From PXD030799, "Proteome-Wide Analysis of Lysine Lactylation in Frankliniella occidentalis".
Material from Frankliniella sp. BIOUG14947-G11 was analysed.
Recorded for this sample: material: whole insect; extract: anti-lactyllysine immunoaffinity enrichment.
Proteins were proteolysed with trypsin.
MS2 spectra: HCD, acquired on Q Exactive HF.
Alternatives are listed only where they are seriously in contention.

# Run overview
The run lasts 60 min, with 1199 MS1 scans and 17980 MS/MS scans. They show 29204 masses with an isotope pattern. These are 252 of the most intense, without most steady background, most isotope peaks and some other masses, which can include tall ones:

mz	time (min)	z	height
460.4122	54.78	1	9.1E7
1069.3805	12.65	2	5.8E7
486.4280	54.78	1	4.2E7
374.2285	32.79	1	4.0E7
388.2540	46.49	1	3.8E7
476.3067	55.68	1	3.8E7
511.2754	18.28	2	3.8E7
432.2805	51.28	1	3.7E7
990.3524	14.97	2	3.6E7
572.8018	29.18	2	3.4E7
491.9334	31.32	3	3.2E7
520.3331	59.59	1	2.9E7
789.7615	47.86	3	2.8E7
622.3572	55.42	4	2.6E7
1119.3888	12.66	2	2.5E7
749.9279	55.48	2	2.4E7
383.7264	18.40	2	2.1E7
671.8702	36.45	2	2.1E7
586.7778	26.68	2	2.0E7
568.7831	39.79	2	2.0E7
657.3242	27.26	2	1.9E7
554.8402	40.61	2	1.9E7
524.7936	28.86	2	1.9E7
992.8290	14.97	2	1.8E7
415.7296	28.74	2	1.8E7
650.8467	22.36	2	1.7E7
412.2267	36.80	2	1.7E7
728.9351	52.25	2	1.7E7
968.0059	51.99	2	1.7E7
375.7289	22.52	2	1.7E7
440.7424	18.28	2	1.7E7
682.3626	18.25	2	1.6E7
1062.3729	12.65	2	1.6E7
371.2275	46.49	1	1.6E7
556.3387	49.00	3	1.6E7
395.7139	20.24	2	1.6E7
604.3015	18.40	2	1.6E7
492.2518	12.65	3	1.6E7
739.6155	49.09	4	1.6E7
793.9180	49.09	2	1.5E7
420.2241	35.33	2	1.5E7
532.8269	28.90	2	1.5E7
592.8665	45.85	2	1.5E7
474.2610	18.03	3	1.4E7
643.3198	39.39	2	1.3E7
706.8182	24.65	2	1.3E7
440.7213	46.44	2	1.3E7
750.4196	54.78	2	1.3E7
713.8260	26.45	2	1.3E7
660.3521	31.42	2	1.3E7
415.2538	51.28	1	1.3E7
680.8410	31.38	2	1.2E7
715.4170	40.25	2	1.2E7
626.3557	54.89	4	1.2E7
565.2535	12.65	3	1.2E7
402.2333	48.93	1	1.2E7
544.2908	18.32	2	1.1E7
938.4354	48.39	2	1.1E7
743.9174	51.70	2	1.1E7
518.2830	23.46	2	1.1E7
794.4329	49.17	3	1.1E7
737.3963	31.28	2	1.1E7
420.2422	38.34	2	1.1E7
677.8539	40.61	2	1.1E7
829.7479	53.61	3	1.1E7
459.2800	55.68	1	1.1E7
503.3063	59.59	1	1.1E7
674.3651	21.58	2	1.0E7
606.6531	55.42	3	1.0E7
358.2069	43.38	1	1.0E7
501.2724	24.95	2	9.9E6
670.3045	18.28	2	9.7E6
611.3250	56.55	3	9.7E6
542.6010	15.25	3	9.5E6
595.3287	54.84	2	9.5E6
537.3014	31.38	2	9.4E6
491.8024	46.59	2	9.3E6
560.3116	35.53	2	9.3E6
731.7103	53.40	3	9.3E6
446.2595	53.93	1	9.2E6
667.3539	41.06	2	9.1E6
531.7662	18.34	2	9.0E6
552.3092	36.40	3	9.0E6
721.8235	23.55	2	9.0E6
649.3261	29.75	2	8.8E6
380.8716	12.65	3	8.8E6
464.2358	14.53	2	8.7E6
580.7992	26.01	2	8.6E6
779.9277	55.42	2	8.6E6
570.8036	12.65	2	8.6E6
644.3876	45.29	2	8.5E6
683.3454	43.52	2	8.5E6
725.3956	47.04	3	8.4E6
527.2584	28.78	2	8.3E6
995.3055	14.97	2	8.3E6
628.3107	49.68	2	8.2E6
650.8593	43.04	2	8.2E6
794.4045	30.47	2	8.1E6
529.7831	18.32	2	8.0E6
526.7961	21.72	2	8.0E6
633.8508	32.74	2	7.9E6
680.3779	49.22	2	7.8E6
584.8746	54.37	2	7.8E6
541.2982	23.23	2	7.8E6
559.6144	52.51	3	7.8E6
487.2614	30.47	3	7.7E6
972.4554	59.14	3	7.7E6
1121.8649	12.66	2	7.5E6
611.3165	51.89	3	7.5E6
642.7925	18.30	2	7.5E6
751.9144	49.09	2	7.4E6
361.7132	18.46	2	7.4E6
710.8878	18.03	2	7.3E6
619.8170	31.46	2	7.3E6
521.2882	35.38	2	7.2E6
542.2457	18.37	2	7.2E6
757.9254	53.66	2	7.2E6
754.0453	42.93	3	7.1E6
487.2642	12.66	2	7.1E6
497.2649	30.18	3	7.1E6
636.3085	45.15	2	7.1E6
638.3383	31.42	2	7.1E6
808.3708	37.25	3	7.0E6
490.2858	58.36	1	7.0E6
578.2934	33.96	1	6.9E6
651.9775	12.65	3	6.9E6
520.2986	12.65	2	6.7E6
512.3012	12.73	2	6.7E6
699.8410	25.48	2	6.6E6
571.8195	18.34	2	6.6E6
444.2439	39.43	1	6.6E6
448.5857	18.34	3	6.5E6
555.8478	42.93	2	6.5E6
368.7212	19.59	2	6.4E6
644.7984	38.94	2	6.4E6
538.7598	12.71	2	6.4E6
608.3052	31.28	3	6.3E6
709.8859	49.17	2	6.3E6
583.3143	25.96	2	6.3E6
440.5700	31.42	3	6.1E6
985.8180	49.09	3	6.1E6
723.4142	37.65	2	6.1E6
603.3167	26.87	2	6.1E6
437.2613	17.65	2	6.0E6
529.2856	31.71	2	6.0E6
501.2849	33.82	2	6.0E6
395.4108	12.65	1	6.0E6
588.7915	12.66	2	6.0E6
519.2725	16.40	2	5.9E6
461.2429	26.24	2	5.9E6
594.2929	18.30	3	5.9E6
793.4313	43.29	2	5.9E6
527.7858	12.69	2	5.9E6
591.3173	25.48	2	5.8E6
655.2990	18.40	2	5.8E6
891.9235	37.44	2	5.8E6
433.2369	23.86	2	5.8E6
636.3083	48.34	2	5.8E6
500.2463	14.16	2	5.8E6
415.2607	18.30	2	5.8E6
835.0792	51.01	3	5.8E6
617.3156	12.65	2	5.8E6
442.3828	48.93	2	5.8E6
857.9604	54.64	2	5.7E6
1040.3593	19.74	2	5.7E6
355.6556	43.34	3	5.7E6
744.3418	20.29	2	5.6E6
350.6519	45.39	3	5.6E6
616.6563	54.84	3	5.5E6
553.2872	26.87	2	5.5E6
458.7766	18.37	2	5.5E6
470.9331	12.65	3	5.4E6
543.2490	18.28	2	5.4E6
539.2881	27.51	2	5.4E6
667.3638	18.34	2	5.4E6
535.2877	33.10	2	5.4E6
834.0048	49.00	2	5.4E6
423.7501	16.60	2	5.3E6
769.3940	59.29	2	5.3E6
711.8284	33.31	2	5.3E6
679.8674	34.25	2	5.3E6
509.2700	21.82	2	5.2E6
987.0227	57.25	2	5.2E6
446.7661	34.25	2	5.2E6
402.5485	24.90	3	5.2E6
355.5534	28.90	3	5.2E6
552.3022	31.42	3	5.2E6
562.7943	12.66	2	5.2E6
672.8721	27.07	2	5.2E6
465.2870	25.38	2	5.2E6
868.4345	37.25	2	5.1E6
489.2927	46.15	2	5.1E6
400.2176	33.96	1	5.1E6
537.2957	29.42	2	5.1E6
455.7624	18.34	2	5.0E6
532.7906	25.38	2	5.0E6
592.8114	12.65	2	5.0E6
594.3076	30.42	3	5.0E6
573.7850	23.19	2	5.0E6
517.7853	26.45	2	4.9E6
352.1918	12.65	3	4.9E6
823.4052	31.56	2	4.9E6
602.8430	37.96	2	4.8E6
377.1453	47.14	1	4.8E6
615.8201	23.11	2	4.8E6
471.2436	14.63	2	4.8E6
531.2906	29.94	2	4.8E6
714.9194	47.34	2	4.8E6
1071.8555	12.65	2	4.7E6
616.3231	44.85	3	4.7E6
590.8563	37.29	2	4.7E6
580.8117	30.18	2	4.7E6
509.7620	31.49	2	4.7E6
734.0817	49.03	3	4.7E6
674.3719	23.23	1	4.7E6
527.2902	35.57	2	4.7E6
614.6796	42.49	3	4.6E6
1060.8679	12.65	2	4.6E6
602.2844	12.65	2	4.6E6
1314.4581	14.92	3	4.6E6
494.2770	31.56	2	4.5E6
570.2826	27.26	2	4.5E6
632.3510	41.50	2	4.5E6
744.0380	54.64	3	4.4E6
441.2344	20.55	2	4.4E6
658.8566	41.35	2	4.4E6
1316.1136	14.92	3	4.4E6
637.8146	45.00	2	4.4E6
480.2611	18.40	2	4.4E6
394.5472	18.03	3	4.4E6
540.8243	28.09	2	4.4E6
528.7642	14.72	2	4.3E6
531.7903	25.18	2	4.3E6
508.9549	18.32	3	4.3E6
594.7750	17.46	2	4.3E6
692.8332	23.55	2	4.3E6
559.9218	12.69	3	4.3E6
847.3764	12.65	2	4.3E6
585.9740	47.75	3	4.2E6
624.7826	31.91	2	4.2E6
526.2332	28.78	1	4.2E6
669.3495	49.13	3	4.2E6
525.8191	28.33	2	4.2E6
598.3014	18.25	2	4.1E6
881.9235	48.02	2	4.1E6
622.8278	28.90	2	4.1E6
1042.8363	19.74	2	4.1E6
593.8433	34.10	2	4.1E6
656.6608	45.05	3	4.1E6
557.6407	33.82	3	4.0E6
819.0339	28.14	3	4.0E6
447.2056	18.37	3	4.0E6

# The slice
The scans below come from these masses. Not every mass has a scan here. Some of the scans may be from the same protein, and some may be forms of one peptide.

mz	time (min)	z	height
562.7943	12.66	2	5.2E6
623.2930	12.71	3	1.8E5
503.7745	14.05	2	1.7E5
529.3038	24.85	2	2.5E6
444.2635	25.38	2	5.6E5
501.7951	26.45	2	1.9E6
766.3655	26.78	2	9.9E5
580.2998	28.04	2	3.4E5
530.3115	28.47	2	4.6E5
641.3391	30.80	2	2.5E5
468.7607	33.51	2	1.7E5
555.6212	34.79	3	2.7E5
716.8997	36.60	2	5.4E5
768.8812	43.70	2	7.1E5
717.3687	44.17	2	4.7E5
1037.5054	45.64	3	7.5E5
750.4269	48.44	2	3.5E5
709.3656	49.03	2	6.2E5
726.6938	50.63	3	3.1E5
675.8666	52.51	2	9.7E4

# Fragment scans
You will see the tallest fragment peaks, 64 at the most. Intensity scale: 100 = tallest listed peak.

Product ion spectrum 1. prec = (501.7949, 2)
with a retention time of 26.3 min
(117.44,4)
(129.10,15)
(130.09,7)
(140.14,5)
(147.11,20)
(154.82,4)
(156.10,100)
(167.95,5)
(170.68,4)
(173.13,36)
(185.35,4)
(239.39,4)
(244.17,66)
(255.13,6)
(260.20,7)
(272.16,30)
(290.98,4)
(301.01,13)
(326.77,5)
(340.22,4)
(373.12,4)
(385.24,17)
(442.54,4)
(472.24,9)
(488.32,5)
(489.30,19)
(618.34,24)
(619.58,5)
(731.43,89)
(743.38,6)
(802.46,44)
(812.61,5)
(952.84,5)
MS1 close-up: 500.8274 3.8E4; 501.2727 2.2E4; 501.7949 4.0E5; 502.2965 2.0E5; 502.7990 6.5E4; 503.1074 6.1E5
Potential peptides:
1. K(+72.02)ALETQIK (prob. 0.75)
From: Myosin heavy chain, muscle isoform X3 (LOC113201709, A0A9C6X1S5, Frankliniella occidentalis), if the peptide is right
Peak labels: y1 at 147.11 | y2 at 260.20 | y4 at 489.30 | y5 at 618.34 | y6 at 731.43 | y7 at 802.46 | b2 at 272.16 | b3 at 385.24 | y1-H2O at 129.10 | y1-NH3 at 130.09 | b2-NH3 at 255.13 | a1 at 173.13 | a2 at 244.17 | internal LETQ at 472.24

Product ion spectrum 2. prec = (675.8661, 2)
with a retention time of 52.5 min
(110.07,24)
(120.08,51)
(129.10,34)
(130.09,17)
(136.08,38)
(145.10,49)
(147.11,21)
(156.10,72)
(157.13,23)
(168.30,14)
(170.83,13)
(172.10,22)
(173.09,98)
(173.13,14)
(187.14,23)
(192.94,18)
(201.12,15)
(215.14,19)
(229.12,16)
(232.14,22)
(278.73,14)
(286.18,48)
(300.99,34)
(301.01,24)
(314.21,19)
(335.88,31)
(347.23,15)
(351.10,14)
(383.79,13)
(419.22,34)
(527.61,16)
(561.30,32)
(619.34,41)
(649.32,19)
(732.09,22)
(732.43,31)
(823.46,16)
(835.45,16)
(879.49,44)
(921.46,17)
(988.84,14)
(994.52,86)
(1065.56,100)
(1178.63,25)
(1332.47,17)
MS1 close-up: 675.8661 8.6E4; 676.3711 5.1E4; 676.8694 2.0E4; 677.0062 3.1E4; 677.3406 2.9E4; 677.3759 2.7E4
Potential peptides:
1. TAIADFLK(+72.02)TNGK (prob. 0.90)
From: Tetraspanin (LOC113208205, A0A6J1SIW5, Frankliniella occidentalis)
Peak labels: y1 at 147.11 | y4 at 419.22 | y5 at 619.34 | y6 at 732.43 | y7 at 879.49 | y8 at 994.52 | y9 at 1065.56 | y10 at 1178.63 | b2 at 173.09 | b3 at 286.18 | y1-H2O at 129.10 | y1-NH3 at 130.09 | a2 at 145.10 | internal LK(+72.02) at 314.21 | imm F at 120.08

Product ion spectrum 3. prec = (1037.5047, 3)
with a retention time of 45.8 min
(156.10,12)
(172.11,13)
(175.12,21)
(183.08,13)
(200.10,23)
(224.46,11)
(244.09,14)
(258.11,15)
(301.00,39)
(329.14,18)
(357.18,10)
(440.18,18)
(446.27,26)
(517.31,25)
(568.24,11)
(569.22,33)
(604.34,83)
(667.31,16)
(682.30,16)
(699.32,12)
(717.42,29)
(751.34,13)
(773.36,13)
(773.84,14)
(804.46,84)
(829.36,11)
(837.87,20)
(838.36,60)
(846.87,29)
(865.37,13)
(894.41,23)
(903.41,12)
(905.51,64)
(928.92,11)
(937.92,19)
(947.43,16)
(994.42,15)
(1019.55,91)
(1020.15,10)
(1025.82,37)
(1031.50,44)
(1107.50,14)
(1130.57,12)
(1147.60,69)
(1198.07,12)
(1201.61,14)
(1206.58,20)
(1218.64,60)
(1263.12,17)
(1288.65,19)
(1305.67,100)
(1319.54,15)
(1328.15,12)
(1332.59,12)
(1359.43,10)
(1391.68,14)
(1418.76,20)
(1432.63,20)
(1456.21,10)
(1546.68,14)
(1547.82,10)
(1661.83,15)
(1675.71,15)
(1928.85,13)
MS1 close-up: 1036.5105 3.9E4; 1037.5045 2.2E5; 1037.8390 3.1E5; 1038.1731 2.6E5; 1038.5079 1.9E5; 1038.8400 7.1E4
Potential peptides:
1. QAEQELGDAHEQLNELSAQNTSISAAK(+72.02)R (prob. 0.90)
From: Myosin heavy chain, muscle isoform X3 (LOC113201709, A0A9C6X1S5, Frankliniella occidentalis)
Peak labels: y1 at 175.12 | y3 at 446.27 | y4 at 517.31 | y5 at 604.34 | y6 at 717.42 | y7 at 804.46 | y8 at 905.51 | y9 at 1019.55 | y10 at 1147.60 | y11 at 1218.64 | y12 at 1305.67 | y13 at 1418.76 | y14 at 1547.82 | y15 at 1661.83 | y22++ at 1206.58 | y23++ at 1263.12 | y25++ at 1391.68 | y26++ at 1456.21 | b2 at 200.10 | b3 at 329.14 | b6 at 699.32 | b15++ at 846.87 | b16++ at 903.41 | y10-NH3 at 1130.57 | y11-NH3 at 1201.61 | y12-NH3 at 1288.65 | y22-NH3++ at 1198.07 | b2-NH3 at 183.08 | b4-NH3 at 440.18 | b5-H2O at 568.24 | b5-NH3 at 569.22 | b6-NH3 at 682.30 | b12-NH3 at 1319.54 | b13-NH3 at 1432.63 | b14-NH3 at 1546.68 | b14-H2O++ at 773.36 | b14-NH3++ at 773.84 | b15-NH3 at 1675.71 | b15-H2O++ at 837.87 | b15-NH3++ at 838.36 | b16-H2O++ at 894.41 | b17-H2O++ at 937.92 | a2 at 172.11 | precursor-H2O+++ at 1031.50 | internal NE at 244.09 | internal EQ at 258.11 | internal LNE at 357.18

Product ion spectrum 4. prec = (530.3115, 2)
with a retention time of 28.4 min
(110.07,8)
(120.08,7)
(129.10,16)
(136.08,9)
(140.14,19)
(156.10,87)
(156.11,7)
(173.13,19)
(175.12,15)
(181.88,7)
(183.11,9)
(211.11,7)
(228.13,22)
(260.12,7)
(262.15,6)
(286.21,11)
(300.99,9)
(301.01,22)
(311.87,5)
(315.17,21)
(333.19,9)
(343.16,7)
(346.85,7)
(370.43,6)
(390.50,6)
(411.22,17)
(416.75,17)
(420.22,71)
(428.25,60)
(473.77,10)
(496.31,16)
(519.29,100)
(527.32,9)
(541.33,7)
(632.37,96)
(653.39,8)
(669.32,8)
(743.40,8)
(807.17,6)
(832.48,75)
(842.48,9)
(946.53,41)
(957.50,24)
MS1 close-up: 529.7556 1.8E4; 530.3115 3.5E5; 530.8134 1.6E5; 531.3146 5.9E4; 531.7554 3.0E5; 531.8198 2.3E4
Potential peptides:
1. INK(+72.02)LVSASR (prob. 0.90)
From: 60S ribosomal protein L26 (LOC113210172, A0A6J1SWU6, Frankliniella occidentalis)
Peak labels: y1 at 175.12 | y2 at 262.15 | y3 at 333.19 | y4 at 420.22 | y5 at 519.29 | y6 at 632.37 | y7 at 832.48 | y7++ at 416.75 | y8 at 946.53 | y8++ at 473.77 | b2 at 228.13 | b3 at 428.25 | b4 at 541.33 | b2-NH3 at 211.11 | b3-NH3 at 411.22 | internal NK(+72.02) at 315.17 | internal NK(+72.02)LV at 527.32

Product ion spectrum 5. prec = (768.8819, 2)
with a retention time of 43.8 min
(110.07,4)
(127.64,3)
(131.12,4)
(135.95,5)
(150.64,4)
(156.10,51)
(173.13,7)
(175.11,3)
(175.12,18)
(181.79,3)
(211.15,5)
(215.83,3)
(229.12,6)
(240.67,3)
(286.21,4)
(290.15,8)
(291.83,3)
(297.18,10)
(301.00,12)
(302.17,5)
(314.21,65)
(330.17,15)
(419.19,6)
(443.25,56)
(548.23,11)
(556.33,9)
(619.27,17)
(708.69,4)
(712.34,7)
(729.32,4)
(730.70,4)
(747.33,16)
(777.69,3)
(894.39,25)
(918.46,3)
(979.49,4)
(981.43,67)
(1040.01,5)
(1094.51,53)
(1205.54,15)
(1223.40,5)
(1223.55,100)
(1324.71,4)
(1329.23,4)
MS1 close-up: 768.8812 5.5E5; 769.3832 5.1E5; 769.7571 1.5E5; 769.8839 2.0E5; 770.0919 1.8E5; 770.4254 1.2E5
Potential peptides:
1. IK(+72.02)ELSFQAEEDR (prob. 0.90)
From: Myosin heavy chain, muscle isoform X3 (LOC113201709, A0A9C6X1S5, Frankliniella occidentalis)
Peak labels: y1 at 175.12 | y2 at 290.15 | y3 at 419.19 | y4 at 548.23 | y5 at 619.27 | y6 at 747.33 | y7 at 894.39 | y8 at 981.43 | y9 at 1094.51 | y10 at 1223.55 | y11++ at 712.34 | b2 at 314.21 | b3 at 443.25 | b4 at 556.33 | y6-H2O at 729.32 | y10-H2O at 1205.54 | b2-NH3 at 297.18 | a2 at 286.21 | internal K(+72.02)E-CO at 302.17 | internal K(+72.02)E at 330.17

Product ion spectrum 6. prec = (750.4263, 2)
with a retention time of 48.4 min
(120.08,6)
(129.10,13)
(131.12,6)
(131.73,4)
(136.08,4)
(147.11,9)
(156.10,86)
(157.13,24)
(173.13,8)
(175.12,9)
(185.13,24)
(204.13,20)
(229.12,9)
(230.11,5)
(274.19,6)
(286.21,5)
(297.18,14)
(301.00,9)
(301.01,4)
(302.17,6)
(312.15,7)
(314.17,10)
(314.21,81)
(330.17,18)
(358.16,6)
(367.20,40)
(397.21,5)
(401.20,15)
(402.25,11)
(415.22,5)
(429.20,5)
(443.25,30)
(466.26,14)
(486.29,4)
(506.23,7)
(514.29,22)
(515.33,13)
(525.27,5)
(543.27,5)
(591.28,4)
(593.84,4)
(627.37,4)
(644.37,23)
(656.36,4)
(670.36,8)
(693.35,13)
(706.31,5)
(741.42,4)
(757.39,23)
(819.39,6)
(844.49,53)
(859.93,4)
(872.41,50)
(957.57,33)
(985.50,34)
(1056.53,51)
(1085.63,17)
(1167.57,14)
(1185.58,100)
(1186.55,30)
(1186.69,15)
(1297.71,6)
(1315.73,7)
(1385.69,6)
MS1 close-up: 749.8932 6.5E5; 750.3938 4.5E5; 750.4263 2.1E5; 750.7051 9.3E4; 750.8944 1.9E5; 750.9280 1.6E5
Potential peptides:
1. ALETQIK(+72.02)ELQVR (prob. 0.90)
From: Myosin heavy chain, muscle isoform X3 (LOC113201709, A0A9C6X1S5, Frankliniella occidentalis)
Peak labels: y1 at 175.12 | y2 at 274.19 | y3 at 402.25 | y4 at 515.33 | y5 at 644.37 | y6 at 844.49 | y7 at 957.57 | y8 at 1085.63 | y9 at 1186.69 | y9++ at 593.84 | y10 at 1315.73 | b2 at 185.13 | b3 at 314.17 | b4 at 415.22 | b5 at 543.27 | b6 at 656.36 | y10-H2O at 1297.71 | b4-H2O at 397.21 | b5-H2O at 525.27 | a2 at 157.13 | precursor-H2O++ at 741.42 | internal IK(+72.02)E at 443.25

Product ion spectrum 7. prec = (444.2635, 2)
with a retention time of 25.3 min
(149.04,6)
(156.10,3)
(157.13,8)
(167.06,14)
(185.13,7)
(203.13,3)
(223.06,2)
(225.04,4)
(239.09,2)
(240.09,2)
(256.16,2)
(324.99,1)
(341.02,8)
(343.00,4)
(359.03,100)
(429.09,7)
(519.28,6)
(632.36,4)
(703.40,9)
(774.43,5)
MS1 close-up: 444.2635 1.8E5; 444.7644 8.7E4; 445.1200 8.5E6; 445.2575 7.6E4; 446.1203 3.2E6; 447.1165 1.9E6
Potential peptides:
1. LAALGK(+72.02)DK (prob. 0.85)
From: 60S ribosomal protein L26 (LOC113210172, A0A6J1SWU6, Frankliniella occidentalis)
Peak labels: y4 at 519.28 | y5 at 632.36 | y6 at 703.40 | y7 at 774.43 | b2 at 185.13 | b3 at 256.16 | a2 at 157.13

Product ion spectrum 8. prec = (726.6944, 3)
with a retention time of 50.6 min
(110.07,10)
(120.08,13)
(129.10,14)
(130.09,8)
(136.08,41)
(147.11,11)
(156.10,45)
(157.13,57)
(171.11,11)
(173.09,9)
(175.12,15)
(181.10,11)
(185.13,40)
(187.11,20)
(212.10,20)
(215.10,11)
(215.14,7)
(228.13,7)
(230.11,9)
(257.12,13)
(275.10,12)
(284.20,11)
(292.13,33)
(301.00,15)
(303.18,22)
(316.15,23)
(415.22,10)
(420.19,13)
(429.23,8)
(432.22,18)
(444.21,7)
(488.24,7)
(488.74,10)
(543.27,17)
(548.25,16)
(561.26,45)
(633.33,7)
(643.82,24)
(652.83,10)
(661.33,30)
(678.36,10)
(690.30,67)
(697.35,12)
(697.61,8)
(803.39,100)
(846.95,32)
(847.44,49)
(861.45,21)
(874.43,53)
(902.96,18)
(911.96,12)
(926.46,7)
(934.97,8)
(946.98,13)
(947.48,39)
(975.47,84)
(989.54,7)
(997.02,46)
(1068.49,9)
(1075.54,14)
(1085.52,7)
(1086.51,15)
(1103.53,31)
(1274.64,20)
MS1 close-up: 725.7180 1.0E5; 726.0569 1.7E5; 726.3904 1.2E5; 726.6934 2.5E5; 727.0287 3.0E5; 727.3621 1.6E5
Potential peptides:
1. YQQQLK(+72.02)DVQTALEEEQR (prob. 0.90)
From: Myosin heavy chain, muscle isoform X3 (LOC113201709, A0A9C6X1S5, Frankliniella occidentalis)
Peak labels: y1 at 175.12 | y2 at 303.18 | y3 at 432.22 | y4 at 561.26 | y5 at 690.30 | y6 at 803.39 | y7 at 874.43 | y8 at 975.47 | y8++ at 488.24 | y9 at 1103.53 | b2 at 292.13 | b3 at 420.19 | b4 at 548.25 | b5 at 661.33 | b6 at 861.45 | b7++ at 488.74 | b8 at 1075.54 | b10++ at 652.83 | y9-H2O at 1085.52 | y9-NH3 at 1086.51 | y9-H2O++ at 543.27 | y15-H2O++ at 934.97 | b2-NH3 at 275.10 | b10-H2O++ at 643.82 | a5 at 633.33 | internal AL-CO at 157.13 | internal TA at 173.09 | internal AL at 185.13 | internal DV-CO at 187.11 | internal QT-H2O at 212.10 | internal DV at 215.10 | internal VQ at 228.13 | internal QT at 230.11 | internal QQ at 257.12 | internal K(+72.02)D at 316.15 | internal K(+72.02)DV at 415.22 | internal LK(+72.02)D at 429.23 | internal DVQT at 444.21 | imm Y at 136.08

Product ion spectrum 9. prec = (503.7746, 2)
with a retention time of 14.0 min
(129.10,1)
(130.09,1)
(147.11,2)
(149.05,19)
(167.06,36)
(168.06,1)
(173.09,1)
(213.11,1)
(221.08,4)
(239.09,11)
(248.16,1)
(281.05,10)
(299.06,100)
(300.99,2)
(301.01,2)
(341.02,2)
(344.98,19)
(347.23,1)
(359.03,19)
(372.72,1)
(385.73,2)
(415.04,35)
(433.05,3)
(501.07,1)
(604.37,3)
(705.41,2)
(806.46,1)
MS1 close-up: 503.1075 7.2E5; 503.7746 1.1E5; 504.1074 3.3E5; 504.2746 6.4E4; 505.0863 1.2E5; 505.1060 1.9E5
Potential peptides:
1. EATTGK(+72.02)VTK (prob. 0.40)
From: Elongation factor 1-alpha 2 (LOC113215592, A0A9C6XDZ3, Frankliniella occidentalis), if the peptide is right
Peak labels: y1 at 147.11 | y2 at 248.16 | y3 at 347.23 | y5 at 604.37 | y6 at 705.41 | y7 at 806.46 | y1-H2O at 129.10 | y1-NH3 at 130.09 | a2 at 173.09

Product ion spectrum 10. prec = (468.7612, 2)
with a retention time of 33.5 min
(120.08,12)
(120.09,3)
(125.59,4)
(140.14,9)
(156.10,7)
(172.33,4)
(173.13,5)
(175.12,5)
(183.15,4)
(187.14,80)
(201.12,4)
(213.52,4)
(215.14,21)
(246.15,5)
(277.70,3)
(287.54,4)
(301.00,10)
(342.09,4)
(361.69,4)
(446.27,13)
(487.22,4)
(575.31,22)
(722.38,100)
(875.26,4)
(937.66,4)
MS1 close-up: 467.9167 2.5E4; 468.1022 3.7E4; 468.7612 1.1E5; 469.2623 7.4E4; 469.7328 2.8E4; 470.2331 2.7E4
Potential peptides:
1. TLFEK(+72.02)AR (prob. 0.90)
From: Tetraspanin (LOC113208205, A0A6J1SIW5, Frankliniella occidentalis)
Peak labels: y1 at 175.12 | y2 at 246.15 | y3 at 446.27 | y4 at 575.31 | y5 at 722.38 | y5++ at 361.69 | b2 at 215.14 | a2 at 187.14 | imm F at 120.08

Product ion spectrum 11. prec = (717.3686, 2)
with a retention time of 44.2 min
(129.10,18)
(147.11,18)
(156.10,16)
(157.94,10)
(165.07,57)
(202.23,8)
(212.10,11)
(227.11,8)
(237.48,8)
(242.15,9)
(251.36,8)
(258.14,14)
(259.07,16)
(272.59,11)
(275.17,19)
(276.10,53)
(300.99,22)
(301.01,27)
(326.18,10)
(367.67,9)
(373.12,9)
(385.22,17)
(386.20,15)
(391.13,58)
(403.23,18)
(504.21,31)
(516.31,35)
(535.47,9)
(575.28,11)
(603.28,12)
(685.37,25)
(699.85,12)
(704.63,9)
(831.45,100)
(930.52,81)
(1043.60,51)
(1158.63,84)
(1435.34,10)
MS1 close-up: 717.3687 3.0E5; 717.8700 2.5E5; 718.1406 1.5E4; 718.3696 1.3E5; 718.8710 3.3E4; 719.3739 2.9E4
Potential peptides:
1. M(+15.99)QDLVDK(+72.02)LQQK (prob. 0.90)
From: Myosin heavy chain, muscle isoform X3 (LOC113201709, A0A9C6X1S5, Frankliniella occidentalis)
Peak labels: y1 at 147.11 | y2 at 275.17 | y3 at 403.23 | y4 at 516.31 | y6 at 831.45 | y7 at 930.52 | y8 at 1043.60 | y9 at 1158.63 | b2 at 276.10 | b3 at 391.13 | b4 at 504.21 | b5 at 603.28 | y1-H2O at 129.10 | y2-NH3 at 258.14 | y3-H2O at 385.22 | y3-NH3 at 386.20 | b2-CH4SO at 212.10 | b2-NH3 at 259.07 | b3-H2O at 373.12 | a5 at 575.28 | precursor-CH4SO++ at 685.37 | internal LQ at 242.15

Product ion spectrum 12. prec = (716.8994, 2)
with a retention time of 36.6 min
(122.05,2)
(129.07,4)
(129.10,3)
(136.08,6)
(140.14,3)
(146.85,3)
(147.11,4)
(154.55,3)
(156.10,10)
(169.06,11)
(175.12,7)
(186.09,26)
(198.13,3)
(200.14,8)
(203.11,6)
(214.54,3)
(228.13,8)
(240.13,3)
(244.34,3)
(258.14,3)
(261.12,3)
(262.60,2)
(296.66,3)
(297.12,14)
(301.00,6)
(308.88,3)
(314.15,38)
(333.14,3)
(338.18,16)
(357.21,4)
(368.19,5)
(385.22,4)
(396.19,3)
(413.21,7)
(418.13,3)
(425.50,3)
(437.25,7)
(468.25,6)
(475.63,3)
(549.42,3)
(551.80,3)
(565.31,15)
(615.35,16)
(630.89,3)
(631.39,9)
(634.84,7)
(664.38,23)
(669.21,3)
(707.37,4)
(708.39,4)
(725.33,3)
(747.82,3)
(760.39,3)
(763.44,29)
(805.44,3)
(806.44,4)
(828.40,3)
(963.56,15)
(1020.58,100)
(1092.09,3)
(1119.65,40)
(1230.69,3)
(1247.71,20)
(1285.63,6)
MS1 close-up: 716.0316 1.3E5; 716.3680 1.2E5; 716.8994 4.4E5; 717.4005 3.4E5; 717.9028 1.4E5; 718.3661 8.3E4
Potential peptides:
1. GQQVGK(+72.02)VVQVYR (prob. 0.90)
From: 60S ribosomal protein L26 (LOC113210172, A0A6J1SWU6, Frankliniella occidentalis)
Peak labels: y1 at 175.12 | y2 at 338.18 | y3 at 437.25 | y4 at 565.31 | y5 at 664.38 | y6 at 763.44 | y7 at 963.56 | y8 at 1020.58 | y9 at 1119.65 | y10 at 1247.71 | b2 at 186.09 | b3 at 314.15 | b4 at 413.21 | y10-NH3 at 1230.69 | b2-NH3 at 169.06 | b3-NH3 at 297.12 | b4-NH3 at 396.19 | a4 at 385.22 | precursor-NH3++ at 708.39 | internal QV-CO at 200.14 | internal QV at 228.13 | internal GK(+72.02) at 258.14 | internal VGK(+72.02) at 357.21 | imm Y at 136.08

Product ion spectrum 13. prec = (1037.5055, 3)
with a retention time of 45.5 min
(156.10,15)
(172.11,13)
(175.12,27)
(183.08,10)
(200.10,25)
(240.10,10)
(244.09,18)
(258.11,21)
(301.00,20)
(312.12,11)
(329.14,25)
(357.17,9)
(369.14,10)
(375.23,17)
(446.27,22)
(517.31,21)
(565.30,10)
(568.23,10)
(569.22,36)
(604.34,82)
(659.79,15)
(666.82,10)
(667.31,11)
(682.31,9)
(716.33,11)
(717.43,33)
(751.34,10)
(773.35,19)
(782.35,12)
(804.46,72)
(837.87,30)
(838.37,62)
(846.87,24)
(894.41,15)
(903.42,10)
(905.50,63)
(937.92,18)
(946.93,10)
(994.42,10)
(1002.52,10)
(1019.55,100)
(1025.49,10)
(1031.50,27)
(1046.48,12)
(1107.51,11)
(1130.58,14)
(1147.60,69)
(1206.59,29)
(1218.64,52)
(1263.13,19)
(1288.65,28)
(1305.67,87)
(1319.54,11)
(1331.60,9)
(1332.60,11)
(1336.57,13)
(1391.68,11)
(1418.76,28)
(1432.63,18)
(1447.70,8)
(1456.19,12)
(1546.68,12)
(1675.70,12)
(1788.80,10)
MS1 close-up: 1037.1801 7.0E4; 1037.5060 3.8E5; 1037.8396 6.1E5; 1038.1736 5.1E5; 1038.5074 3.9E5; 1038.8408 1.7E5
The same precursor as scan 3 and at about the same time. The peaks in common include scan 3's y10, y11, y12, y13, y22++, y23++, y25++ and y26++.
Potential peptides:
1. QAEQELGDAHEQLNELSAQNTSISAAK(+72.02)R (prob. 0.90)
From: Myosin heavy chain, muscle isoform X3 (LOC113201709, A0A9C6X1S5, Frankliniella occidentalis)
Peak labels: y1 at 175.12 | y2 at 375.23 | y3 at 446.27 | y4 at 517.31 | y5 at 604.34 | y6 at 717.43 | y7 at 804.46 | y8 at 905.50 | y9 at 1019.55 | y10 at 1147.60 | y11 at 1218.64 | y12 at 1305.67 | y13 at 1418.76 | y22++ at 1206.59 | y23++ at 1263.13 | y25++ at 1391.68 | y26++ at 1456.19 | b2 at 200.10 | b3 at 329.14 | b12 at 1336.57 | b14++ at 782.35 | b15++ at 846.87 | b16++ at 903.42 | b17++ at 946.93 | b19++ at 1046.48 | y9-NH3 at 1002.52 | y10-NH3 at 1130.58 | y10-H2O++ at 565.30 | y12-NH3 at 1288.65 | b2-NH3 at 183.08 | b3-NH3 at 312.12 | b5-H2O at 568.23 | b5-NH3 at 569.22 | b6-NH3 at 682.31 | b12-NH3 at 1319.54 | b12-H2O++ at 659.79 | b13-NH3 at 1432.63 | b13-H2O++ at 716.33 | b14-NH3 at 1546.68 | b14-H2O++ at 773.35 | b15-NH3 at 1675.70 | b15-H2O++ at 837.87 | b15-NH3++ at 838.37 | b16-NH3 at 1788.80 | b16-H2O++ at 894.41 | b17-H2O++ at 937.92 | a2 at 172.11 | precursor-H2O+++ at 1031.50 | internal EQ-H2O at 240.10 | internal NE at 244.09 | internal EQ at 258.11 | internal LNE at 357.17

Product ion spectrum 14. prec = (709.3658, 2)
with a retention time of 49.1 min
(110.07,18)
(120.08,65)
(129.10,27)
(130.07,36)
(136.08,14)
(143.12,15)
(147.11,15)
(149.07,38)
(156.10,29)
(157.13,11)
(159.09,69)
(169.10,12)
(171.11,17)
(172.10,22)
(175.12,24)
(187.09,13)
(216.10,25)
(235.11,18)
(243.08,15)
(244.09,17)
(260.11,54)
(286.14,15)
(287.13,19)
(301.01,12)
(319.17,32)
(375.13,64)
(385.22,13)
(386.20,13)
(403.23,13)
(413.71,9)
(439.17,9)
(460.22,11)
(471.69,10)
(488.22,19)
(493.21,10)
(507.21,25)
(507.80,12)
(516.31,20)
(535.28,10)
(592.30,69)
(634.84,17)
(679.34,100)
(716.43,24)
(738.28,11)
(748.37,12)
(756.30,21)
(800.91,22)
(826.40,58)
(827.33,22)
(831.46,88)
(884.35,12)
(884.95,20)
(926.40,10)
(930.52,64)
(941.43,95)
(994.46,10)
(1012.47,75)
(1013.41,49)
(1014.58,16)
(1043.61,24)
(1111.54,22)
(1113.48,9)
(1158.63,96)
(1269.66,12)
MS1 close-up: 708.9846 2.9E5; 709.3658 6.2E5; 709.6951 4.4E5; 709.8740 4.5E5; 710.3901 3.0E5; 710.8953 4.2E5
Compared with scan 11, this peptide measures about 16.01 Da lighter. Shared peaks include scan 11's y1, y3, y4, y6, y7, y8 and y9. Moved by the same mass: that scan's b4 to 488.22.
Potential peptides:
1. MQDLVDK(+72.02)LQQK (prob. 0.90)
From: Myosin heavy chain, muscle isoform X3 (LOC113201709, A0A9C6X1S5, Frankliniella occidentalis)
Peak labels: y1 at 147.11 | y3 at 403.23 | y4 at 516.31 | y5 at 716.43 | y6 at 831.46 | y7 at 930.52 | y8 at 1043.61 | y9 at 1158.63 | b2 at 260.11 | b3 at 375.13 | b4 at 488.22 | y1-H2O at 129.10 | y3-H2O at 385.22 | y3-NH3 at 386.20 | y10-NH3 at 1269.66 | y10-H2O++ at 634.84 | b2-NH3 at 243.08 | a4 at 460.22

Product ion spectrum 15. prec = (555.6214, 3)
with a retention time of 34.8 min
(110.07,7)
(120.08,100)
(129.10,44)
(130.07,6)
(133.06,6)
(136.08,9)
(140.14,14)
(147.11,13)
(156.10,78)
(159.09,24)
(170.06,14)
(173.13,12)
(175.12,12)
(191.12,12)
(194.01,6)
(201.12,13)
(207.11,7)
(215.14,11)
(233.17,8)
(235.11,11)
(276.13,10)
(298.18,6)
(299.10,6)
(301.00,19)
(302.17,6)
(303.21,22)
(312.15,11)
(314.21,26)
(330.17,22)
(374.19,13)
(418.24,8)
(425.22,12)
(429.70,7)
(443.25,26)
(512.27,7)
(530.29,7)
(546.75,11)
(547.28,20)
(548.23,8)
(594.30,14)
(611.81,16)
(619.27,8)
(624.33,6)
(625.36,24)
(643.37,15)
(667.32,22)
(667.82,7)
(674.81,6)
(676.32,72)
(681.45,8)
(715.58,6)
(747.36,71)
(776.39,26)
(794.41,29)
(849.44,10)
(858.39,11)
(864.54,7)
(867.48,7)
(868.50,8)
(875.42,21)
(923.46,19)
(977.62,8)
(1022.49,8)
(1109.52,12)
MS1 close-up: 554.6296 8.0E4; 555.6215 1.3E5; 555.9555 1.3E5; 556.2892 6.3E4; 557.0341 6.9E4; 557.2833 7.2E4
Relative to scan 5, the neutral mass is about 128.09 Da heavier. Recurring here: scan 5's b2 and b3. Moved by the same mass: that scan's y1 to 303.21 (y2 here), y2 to 418.24 (y3 here), y3 to 547.28 (y4 here), y4 to 676.32 (y5 here), y5 to 747.36 (y6 here).
Potential peptides:
1. IK(+72.02)ELSFQAEEDRK (prob. 0.90)
From: Myosin heavy chain, muscle isoform X3 (LOC113201709, A0A9C6X1S5, Frankliniella occidentalis)
Peak labels: y1 at 147.11 | y2 at 303.21 | y3 at 418.24 | y4 at 547.28 | y5 at 676.32 | y6 at 747.36 | y6++ at 374.19 | y7 at 875.42 | y8 at 1022.49 | y9 at 1109.52 | y10++ at 611.81 | y12++ at 776.39 | b2 at 314.21 | b3 at 443.25 | b5 at 643.37 | y1-H2O at 129.10 | y7-NH3 at 858.39 | y7-NH3++ at 429.70 | y9-NH3++ at 546.75 | y11-H2O++ at 667.32 | y11-NH3++ at 667.82 | b5-H2O at 625.36 | internal LS-CO at 173.13 | internal LS at 201.12 | internal SF-CO at 207.11 | internal SF at 235.11 | internal FQ at 276.13 | internal K(+72.02)E-CO at 302.17 | internal K(+72.02)E-H2O at 312.15 | internal K(+72.02)E at 330.17 | imm F at 120.08

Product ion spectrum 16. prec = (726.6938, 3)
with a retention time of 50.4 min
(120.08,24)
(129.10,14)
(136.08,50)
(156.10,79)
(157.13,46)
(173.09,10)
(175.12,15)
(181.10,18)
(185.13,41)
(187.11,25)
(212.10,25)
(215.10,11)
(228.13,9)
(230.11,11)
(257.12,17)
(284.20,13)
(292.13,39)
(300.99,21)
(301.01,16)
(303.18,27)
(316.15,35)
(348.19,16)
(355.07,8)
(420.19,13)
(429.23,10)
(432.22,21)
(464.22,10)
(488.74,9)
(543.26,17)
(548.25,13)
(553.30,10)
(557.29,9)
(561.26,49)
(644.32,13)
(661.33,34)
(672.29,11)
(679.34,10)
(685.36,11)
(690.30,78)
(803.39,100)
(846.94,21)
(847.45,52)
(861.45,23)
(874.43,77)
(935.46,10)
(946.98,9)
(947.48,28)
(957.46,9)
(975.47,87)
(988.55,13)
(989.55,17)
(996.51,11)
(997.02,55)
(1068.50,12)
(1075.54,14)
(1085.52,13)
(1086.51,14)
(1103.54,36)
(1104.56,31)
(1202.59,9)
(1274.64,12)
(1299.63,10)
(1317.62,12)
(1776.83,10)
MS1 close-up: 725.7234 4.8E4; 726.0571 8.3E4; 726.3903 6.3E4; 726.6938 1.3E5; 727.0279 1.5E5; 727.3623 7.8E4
The same precursor as scan 8 and at about the same time. Shared peaks include scan 8's y2, y3, y4, y5, y6, y7, y8 and y9.
Potential peptides:
1. YQQQLK(+72.02)DVQTALEEEQR (prob. 0.90)
From: Myosin heavy chain, muscle isoform X3 (LOC113201709, A0A9C6X1S5, Frankliniella occidentalis)
Peak labels: y1 at 175.12 | y2 at 303.18 | y3 at 432.22 | y4 at 561.26 | y5 at 690.30 | y6 at 803.39 | y7 at 874.43 | y8 at 975.47 | y9 at 1103.54 | y10 at 1202.59 | y11 at 1317.62 | b2 at 292.13 | b3 at 420.19 | b4 at 548.25 | b5 at 661.33 | b6 at 861.45 | b7++ at 488.74 | b8 at 1075.54 | y5-H2O at 672.29 | y8-H2O at 957.46 | y9-H2O at 1085.52 | y9-NH3 at 1086.51 | y9-H2O++ at 543.26 | y11-H2O at 1299.63 | y15-NH3++ at 935.46 | b10-NH3++ at 644.32 | b11-H2O++ at 679.34 | internal AL-CO at 157.13 | internal TA at 173.09 | internal AL at 185.13 | internal DV-CO at 187.11 | internal QT-H2O at 212.10 | internal DV at 215.10 | internal VQ at 228.13 | internal QT at 230.11 | internal QQ at 257.12 | internal K(+72.02)D at 316.15 | internal LK(+72.02)D at 429.23 | internal QLK(+72.02)D at 557.29 | imm Y at 136.08

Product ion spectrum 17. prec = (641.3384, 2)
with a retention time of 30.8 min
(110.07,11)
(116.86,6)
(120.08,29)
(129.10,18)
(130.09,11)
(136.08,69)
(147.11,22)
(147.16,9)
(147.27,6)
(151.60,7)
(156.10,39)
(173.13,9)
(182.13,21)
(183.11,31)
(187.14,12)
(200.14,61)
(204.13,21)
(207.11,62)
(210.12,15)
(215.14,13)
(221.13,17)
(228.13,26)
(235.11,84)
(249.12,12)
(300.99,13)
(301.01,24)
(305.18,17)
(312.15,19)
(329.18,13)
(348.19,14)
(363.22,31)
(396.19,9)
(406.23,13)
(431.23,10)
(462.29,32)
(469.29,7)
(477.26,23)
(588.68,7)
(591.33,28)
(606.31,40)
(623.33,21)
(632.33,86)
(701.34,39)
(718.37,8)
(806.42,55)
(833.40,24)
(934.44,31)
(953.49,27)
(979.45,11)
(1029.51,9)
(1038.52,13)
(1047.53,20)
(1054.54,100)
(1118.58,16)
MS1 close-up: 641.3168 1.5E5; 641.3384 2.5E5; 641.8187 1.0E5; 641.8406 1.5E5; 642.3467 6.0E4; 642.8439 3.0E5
Potential peptides:
1. QVTFK(+72.02)EATTGK (prob. 0.90)
From: Elongation factor 1-alpha 2 (LOC113215592, A0A9C6XDZ3, Frankliniella occidentalis)
Peak labels: y1 at 147.11 | y2 at 204.13 | y3 at 305.18 | y4 at 406.23 | y5 at 477.26 | y6 at 606.31 | y7 at 806.42 | y8 at 953.49 | y9 at 1054.54 | b2 at 228.13 | b3 at 329.18 | y1-H2O at 129.10 | y1-NH3 at 130.09 | b2-H2O at 210.12 | b3-NH3 at 312.15 | a2 at 200.14 | precursor-H2O++ at 632.33 | internal TF-CO at 221.13 | internal TF at 249.12 | internal FK(+72.02) at 348.19 | imm F at 120.08

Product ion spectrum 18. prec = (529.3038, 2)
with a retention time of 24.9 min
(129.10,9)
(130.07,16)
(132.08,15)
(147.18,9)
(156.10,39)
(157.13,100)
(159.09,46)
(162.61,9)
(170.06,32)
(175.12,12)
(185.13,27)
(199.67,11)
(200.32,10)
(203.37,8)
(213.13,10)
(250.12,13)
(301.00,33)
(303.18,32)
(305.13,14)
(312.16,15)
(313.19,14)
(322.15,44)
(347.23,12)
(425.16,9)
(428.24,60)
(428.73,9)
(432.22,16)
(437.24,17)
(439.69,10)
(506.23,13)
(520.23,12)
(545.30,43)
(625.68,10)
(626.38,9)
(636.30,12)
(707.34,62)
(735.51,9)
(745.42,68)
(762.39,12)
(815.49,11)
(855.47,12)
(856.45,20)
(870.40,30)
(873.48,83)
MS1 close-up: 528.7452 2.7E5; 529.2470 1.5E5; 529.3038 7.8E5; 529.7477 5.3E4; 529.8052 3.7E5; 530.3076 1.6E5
Potential peptides:
1. AIQK(+72.02)LEQR (prob. 0.90)
From: Myosin heavy chain, muscle isoform X3 (LOC113201709, A0A9C6X1S5, Frankliniella occidentalis)
Peak labels: y1 at 175.12 | y2 at 303.18 | y3 at 432.22 | y4 at 545.30 | y5 at 745.42 | y6 at 873.48 | y6++ at 437.24 | b2 at 185.13 | b3 at 313.19 | b5 at 626.38 | y6-H2O at 855.47 | y6-NH3 at 856.45 | y6-H2O++ at 428.24 | y6-NH3++ at 428.73 | a2 at 157.13

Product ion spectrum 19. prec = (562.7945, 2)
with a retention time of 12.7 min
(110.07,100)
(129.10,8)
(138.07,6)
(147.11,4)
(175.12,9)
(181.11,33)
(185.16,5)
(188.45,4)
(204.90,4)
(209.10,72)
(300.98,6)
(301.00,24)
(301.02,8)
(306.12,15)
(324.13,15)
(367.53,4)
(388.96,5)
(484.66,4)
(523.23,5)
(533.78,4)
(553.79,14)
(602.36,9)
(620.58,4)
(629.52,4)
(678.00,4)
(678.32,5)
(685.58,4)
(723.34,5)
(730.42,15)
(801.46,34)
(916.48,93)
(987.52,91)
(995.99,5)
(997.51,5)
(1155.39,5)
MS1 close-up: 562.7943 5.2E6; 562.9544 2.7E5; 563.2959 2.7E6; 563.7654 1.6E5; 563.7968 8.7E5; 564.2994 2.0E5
Potential peptides:
1. HADAQK(+72.02)NLR (prob. 0.90)
From: Myosin heavy chain, muscle isoform X3 (LOC113201709, A0A9C6X1S5, Frankliniella occidentalis)
Peak labels: y1 at 175.12 | y4 at 602.36 | y5 at 730.42 | y6 at 801.46 | y7 at 916.48 | y8 at 987.52 | b2 at 209.10 | b3 at 324.13 | b5 at 523.23 | b6 at 723.34 | b3-H2O at 306.12 | a2 at 181.11 | precursor-H2O++ at 553.79 | imm H at 110.07

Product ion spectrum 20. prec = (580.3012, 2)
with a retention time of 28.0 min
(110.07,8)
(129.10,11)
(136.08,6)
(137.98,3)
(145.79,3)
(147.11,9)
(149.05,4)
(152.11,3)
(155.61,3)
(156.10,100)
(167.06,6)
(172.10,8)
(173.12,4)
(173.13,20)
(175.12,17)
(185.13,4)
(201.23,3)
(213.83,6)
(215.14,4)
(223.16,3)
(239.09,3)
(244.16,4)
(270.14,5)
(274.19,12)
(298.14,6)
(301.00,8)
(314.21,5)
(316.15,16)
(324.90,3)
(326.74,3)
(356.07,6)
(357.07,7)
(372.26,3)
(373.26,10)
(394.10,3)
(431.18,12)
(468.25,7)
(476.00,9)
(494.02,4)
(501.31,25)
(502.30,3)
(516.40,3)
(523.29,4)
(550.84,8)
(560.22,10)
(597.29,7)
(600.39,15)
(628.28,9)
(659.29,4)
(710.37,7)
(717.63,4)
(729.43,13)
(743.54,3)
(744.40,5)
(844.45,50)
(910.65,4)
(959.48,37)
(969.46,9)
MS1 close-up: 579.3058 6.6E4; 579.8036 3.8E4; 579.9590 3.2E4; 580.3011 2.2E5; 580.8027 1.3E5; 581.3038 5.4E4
Potential peptides:
1. K(+72.02)DDEVQVVR (prob. 0.90)
From: 60S ribosomal protein L26 (LOC113210172, A0A6J1SWU6, Frankliniella occidentalis)
Peak labels: y1 at 175.12 | y2 at 274.19 | y3 at 373.26 | y4 at 501.31 | y5 at 600.39 | y6 at 729.43 | y7 at 844.45 | y8 at 959.48 | b2 at 316.15 | b3 at 431.18 | b4 at 560.22 | b5 at 659.29 | b2-H2O at 298.14 | a1 at 173.13

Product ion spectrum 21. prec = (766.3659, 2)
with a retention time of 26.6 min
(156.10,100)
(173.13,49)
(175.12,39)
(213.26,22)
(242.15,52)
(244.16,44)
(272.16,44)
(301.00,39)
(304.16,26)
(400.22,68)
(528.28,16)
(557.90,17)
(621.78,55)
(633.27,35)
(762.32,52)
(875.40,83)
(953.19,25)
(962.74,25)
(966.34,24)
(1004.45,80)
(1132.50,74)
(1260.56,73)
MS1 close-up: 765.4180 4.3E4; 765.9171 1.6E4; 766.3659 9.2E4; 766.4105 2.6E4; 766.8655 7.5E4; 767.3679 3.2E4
Potential peptides:
1. K(+72.02)AQQELEEAEER (prob. 0.90)
From: Myosin heavy chain, muscle isoform X3 (LOC113201709, A0A9C6X1S5, Frankliniella occidentalis)
Peak labels: y1 at 175.12 | y2 at 304.16 | y5 at 633.27 | y6 at 762.32 | y7 at 875.40 | y8 at 1004.45 | y9 at 1132.50 | y10 at 1260.56 | b2 at 272.16 | b3 at 400.22 | b4 at 528.28 | y10-H2O++ at 621.78 | a1 at 173.13 | a2 at 244.16

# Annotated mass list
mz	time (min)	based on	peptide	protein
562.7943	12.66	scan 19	HADAQK(+72.02)NLR	Myosin heavy chain, muscle isoform X3 (A0A9C6X1S5)
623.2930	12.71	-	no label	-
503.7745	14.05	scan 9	EATTGK(+72.02)VTK (only a guess)	Elongation factor 1-alpha 2 (A0A9C6XDZ3), if the peptide is right
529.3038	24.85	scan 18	AIQK(+72.02)LEQR	Myosin heavy chain, muscle isoform X3 (A0A9C6X1S5)
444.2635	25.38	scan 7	LAALGK(+72.02)DK	60S ribosomal protein L26 (A0A6J1SWU6)
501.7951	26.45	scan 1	K(+72.02)ALETQIK (uncertain)	Myosin heavy chain, muscle isoform X3 (A0A9C6X1S5), if the peptide is right
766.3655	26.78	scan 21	K(+72.02)AQQELEEAEER	Myosin heavy chain, muscle isoform X3 (A0A9C6X1S5)
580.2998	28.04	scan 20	K(+72.02)DDEVQVVR	60S ribosomal protein L26 (A0A6J1SWU6)
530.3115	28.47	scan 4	INK(+72.02)LVSASR	60S ribosomal protein L26 (A0A6J1SWU6)
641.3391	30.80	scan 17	QVTFK(+72.02)EATTGK	Elongation factor 1-alpha 2 (A0A9C6XDZ3)
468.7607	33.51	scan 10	TLFEK(+72.02)AR	Tetraspanin (A0A6J1SIW5)
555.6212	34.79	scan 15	IK(+72.02)ELSFQAEEDRK	Myosin heavy chain, muscle isoform X3 (A0A9C6X1S5)
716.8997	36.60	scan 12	GQQVGK(+72.02)VVQVYR	60S ribosomal protein L26 (A0A6J1SWU6)
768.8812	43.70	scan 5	IK(+72.02)ELSFQAEEDR	Myosin heavy chain, muscle isoform X3 (A0A9C6X1S5)
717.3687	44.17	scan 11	M(+15.99)QDLVDK(+72.02)LQQK	Myosin heavy chain, muscle isoform X3 (A0A9C6X1S5)
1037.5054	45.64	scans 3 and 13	QAEQELGDAHEQLNELSAQNTSISAAK(+72.02)R	Myosin heavy chain, muscle isoform X3 (A0A9C6X1S5)
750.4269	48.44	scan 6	ALETQIK(+72.02)ELQVR	Myosin heavy chain, muscle isoform X3 (A0A9C6X1S5)
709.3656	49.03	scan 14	MQDLVDK(+72.02)LQQK	Myosin heavy chain, muscle isoform X3 (A0A9C6X1S5)
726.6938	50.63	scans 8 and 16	YQQQLK(+72.02)DVQTALEEEQR	Myosin heavy chain, muscle isoform X3 (A0A9C6X1S5)
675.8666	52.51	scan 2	TAIADFLK(+72.02)TNGK	Tetraspanin (A0A6J1SIW5)

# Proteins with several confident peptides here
- Scans 2 and 10: 2 peptides of Tetraspanin (LOC113208205, A0A6J1SIW5, Frankliniella occidentalis). These scans cover residues 122-128 and 187-198 of its 236 residues.
- Scans 3, 5, 6, 8, 11, 13, 14, 15, 16, 18, 19 and 21: 9 peptides of Myosin heavy chain, muscle isoform X3 (LOC113201709, A0A9C6X1S5, Frankliniella occidentalis). These scans cover residues 1652-1668, 1707-1734, 1791-1802, 1817-1824, 1839-1847, 1853-1865, 1870-1880 and 1904-1915 of its 1968 residues. Scan 1 may belong here too.
- Scans 4, 7, 12 and 20: 4 peptides of 60S ribosomal protein L26 (LOC113210172, A0A6J1SWU6, Frankliniella occidentalis). These scans cover residues 3-11, 51-59, 64-75 and 127-134 of its 147 residues.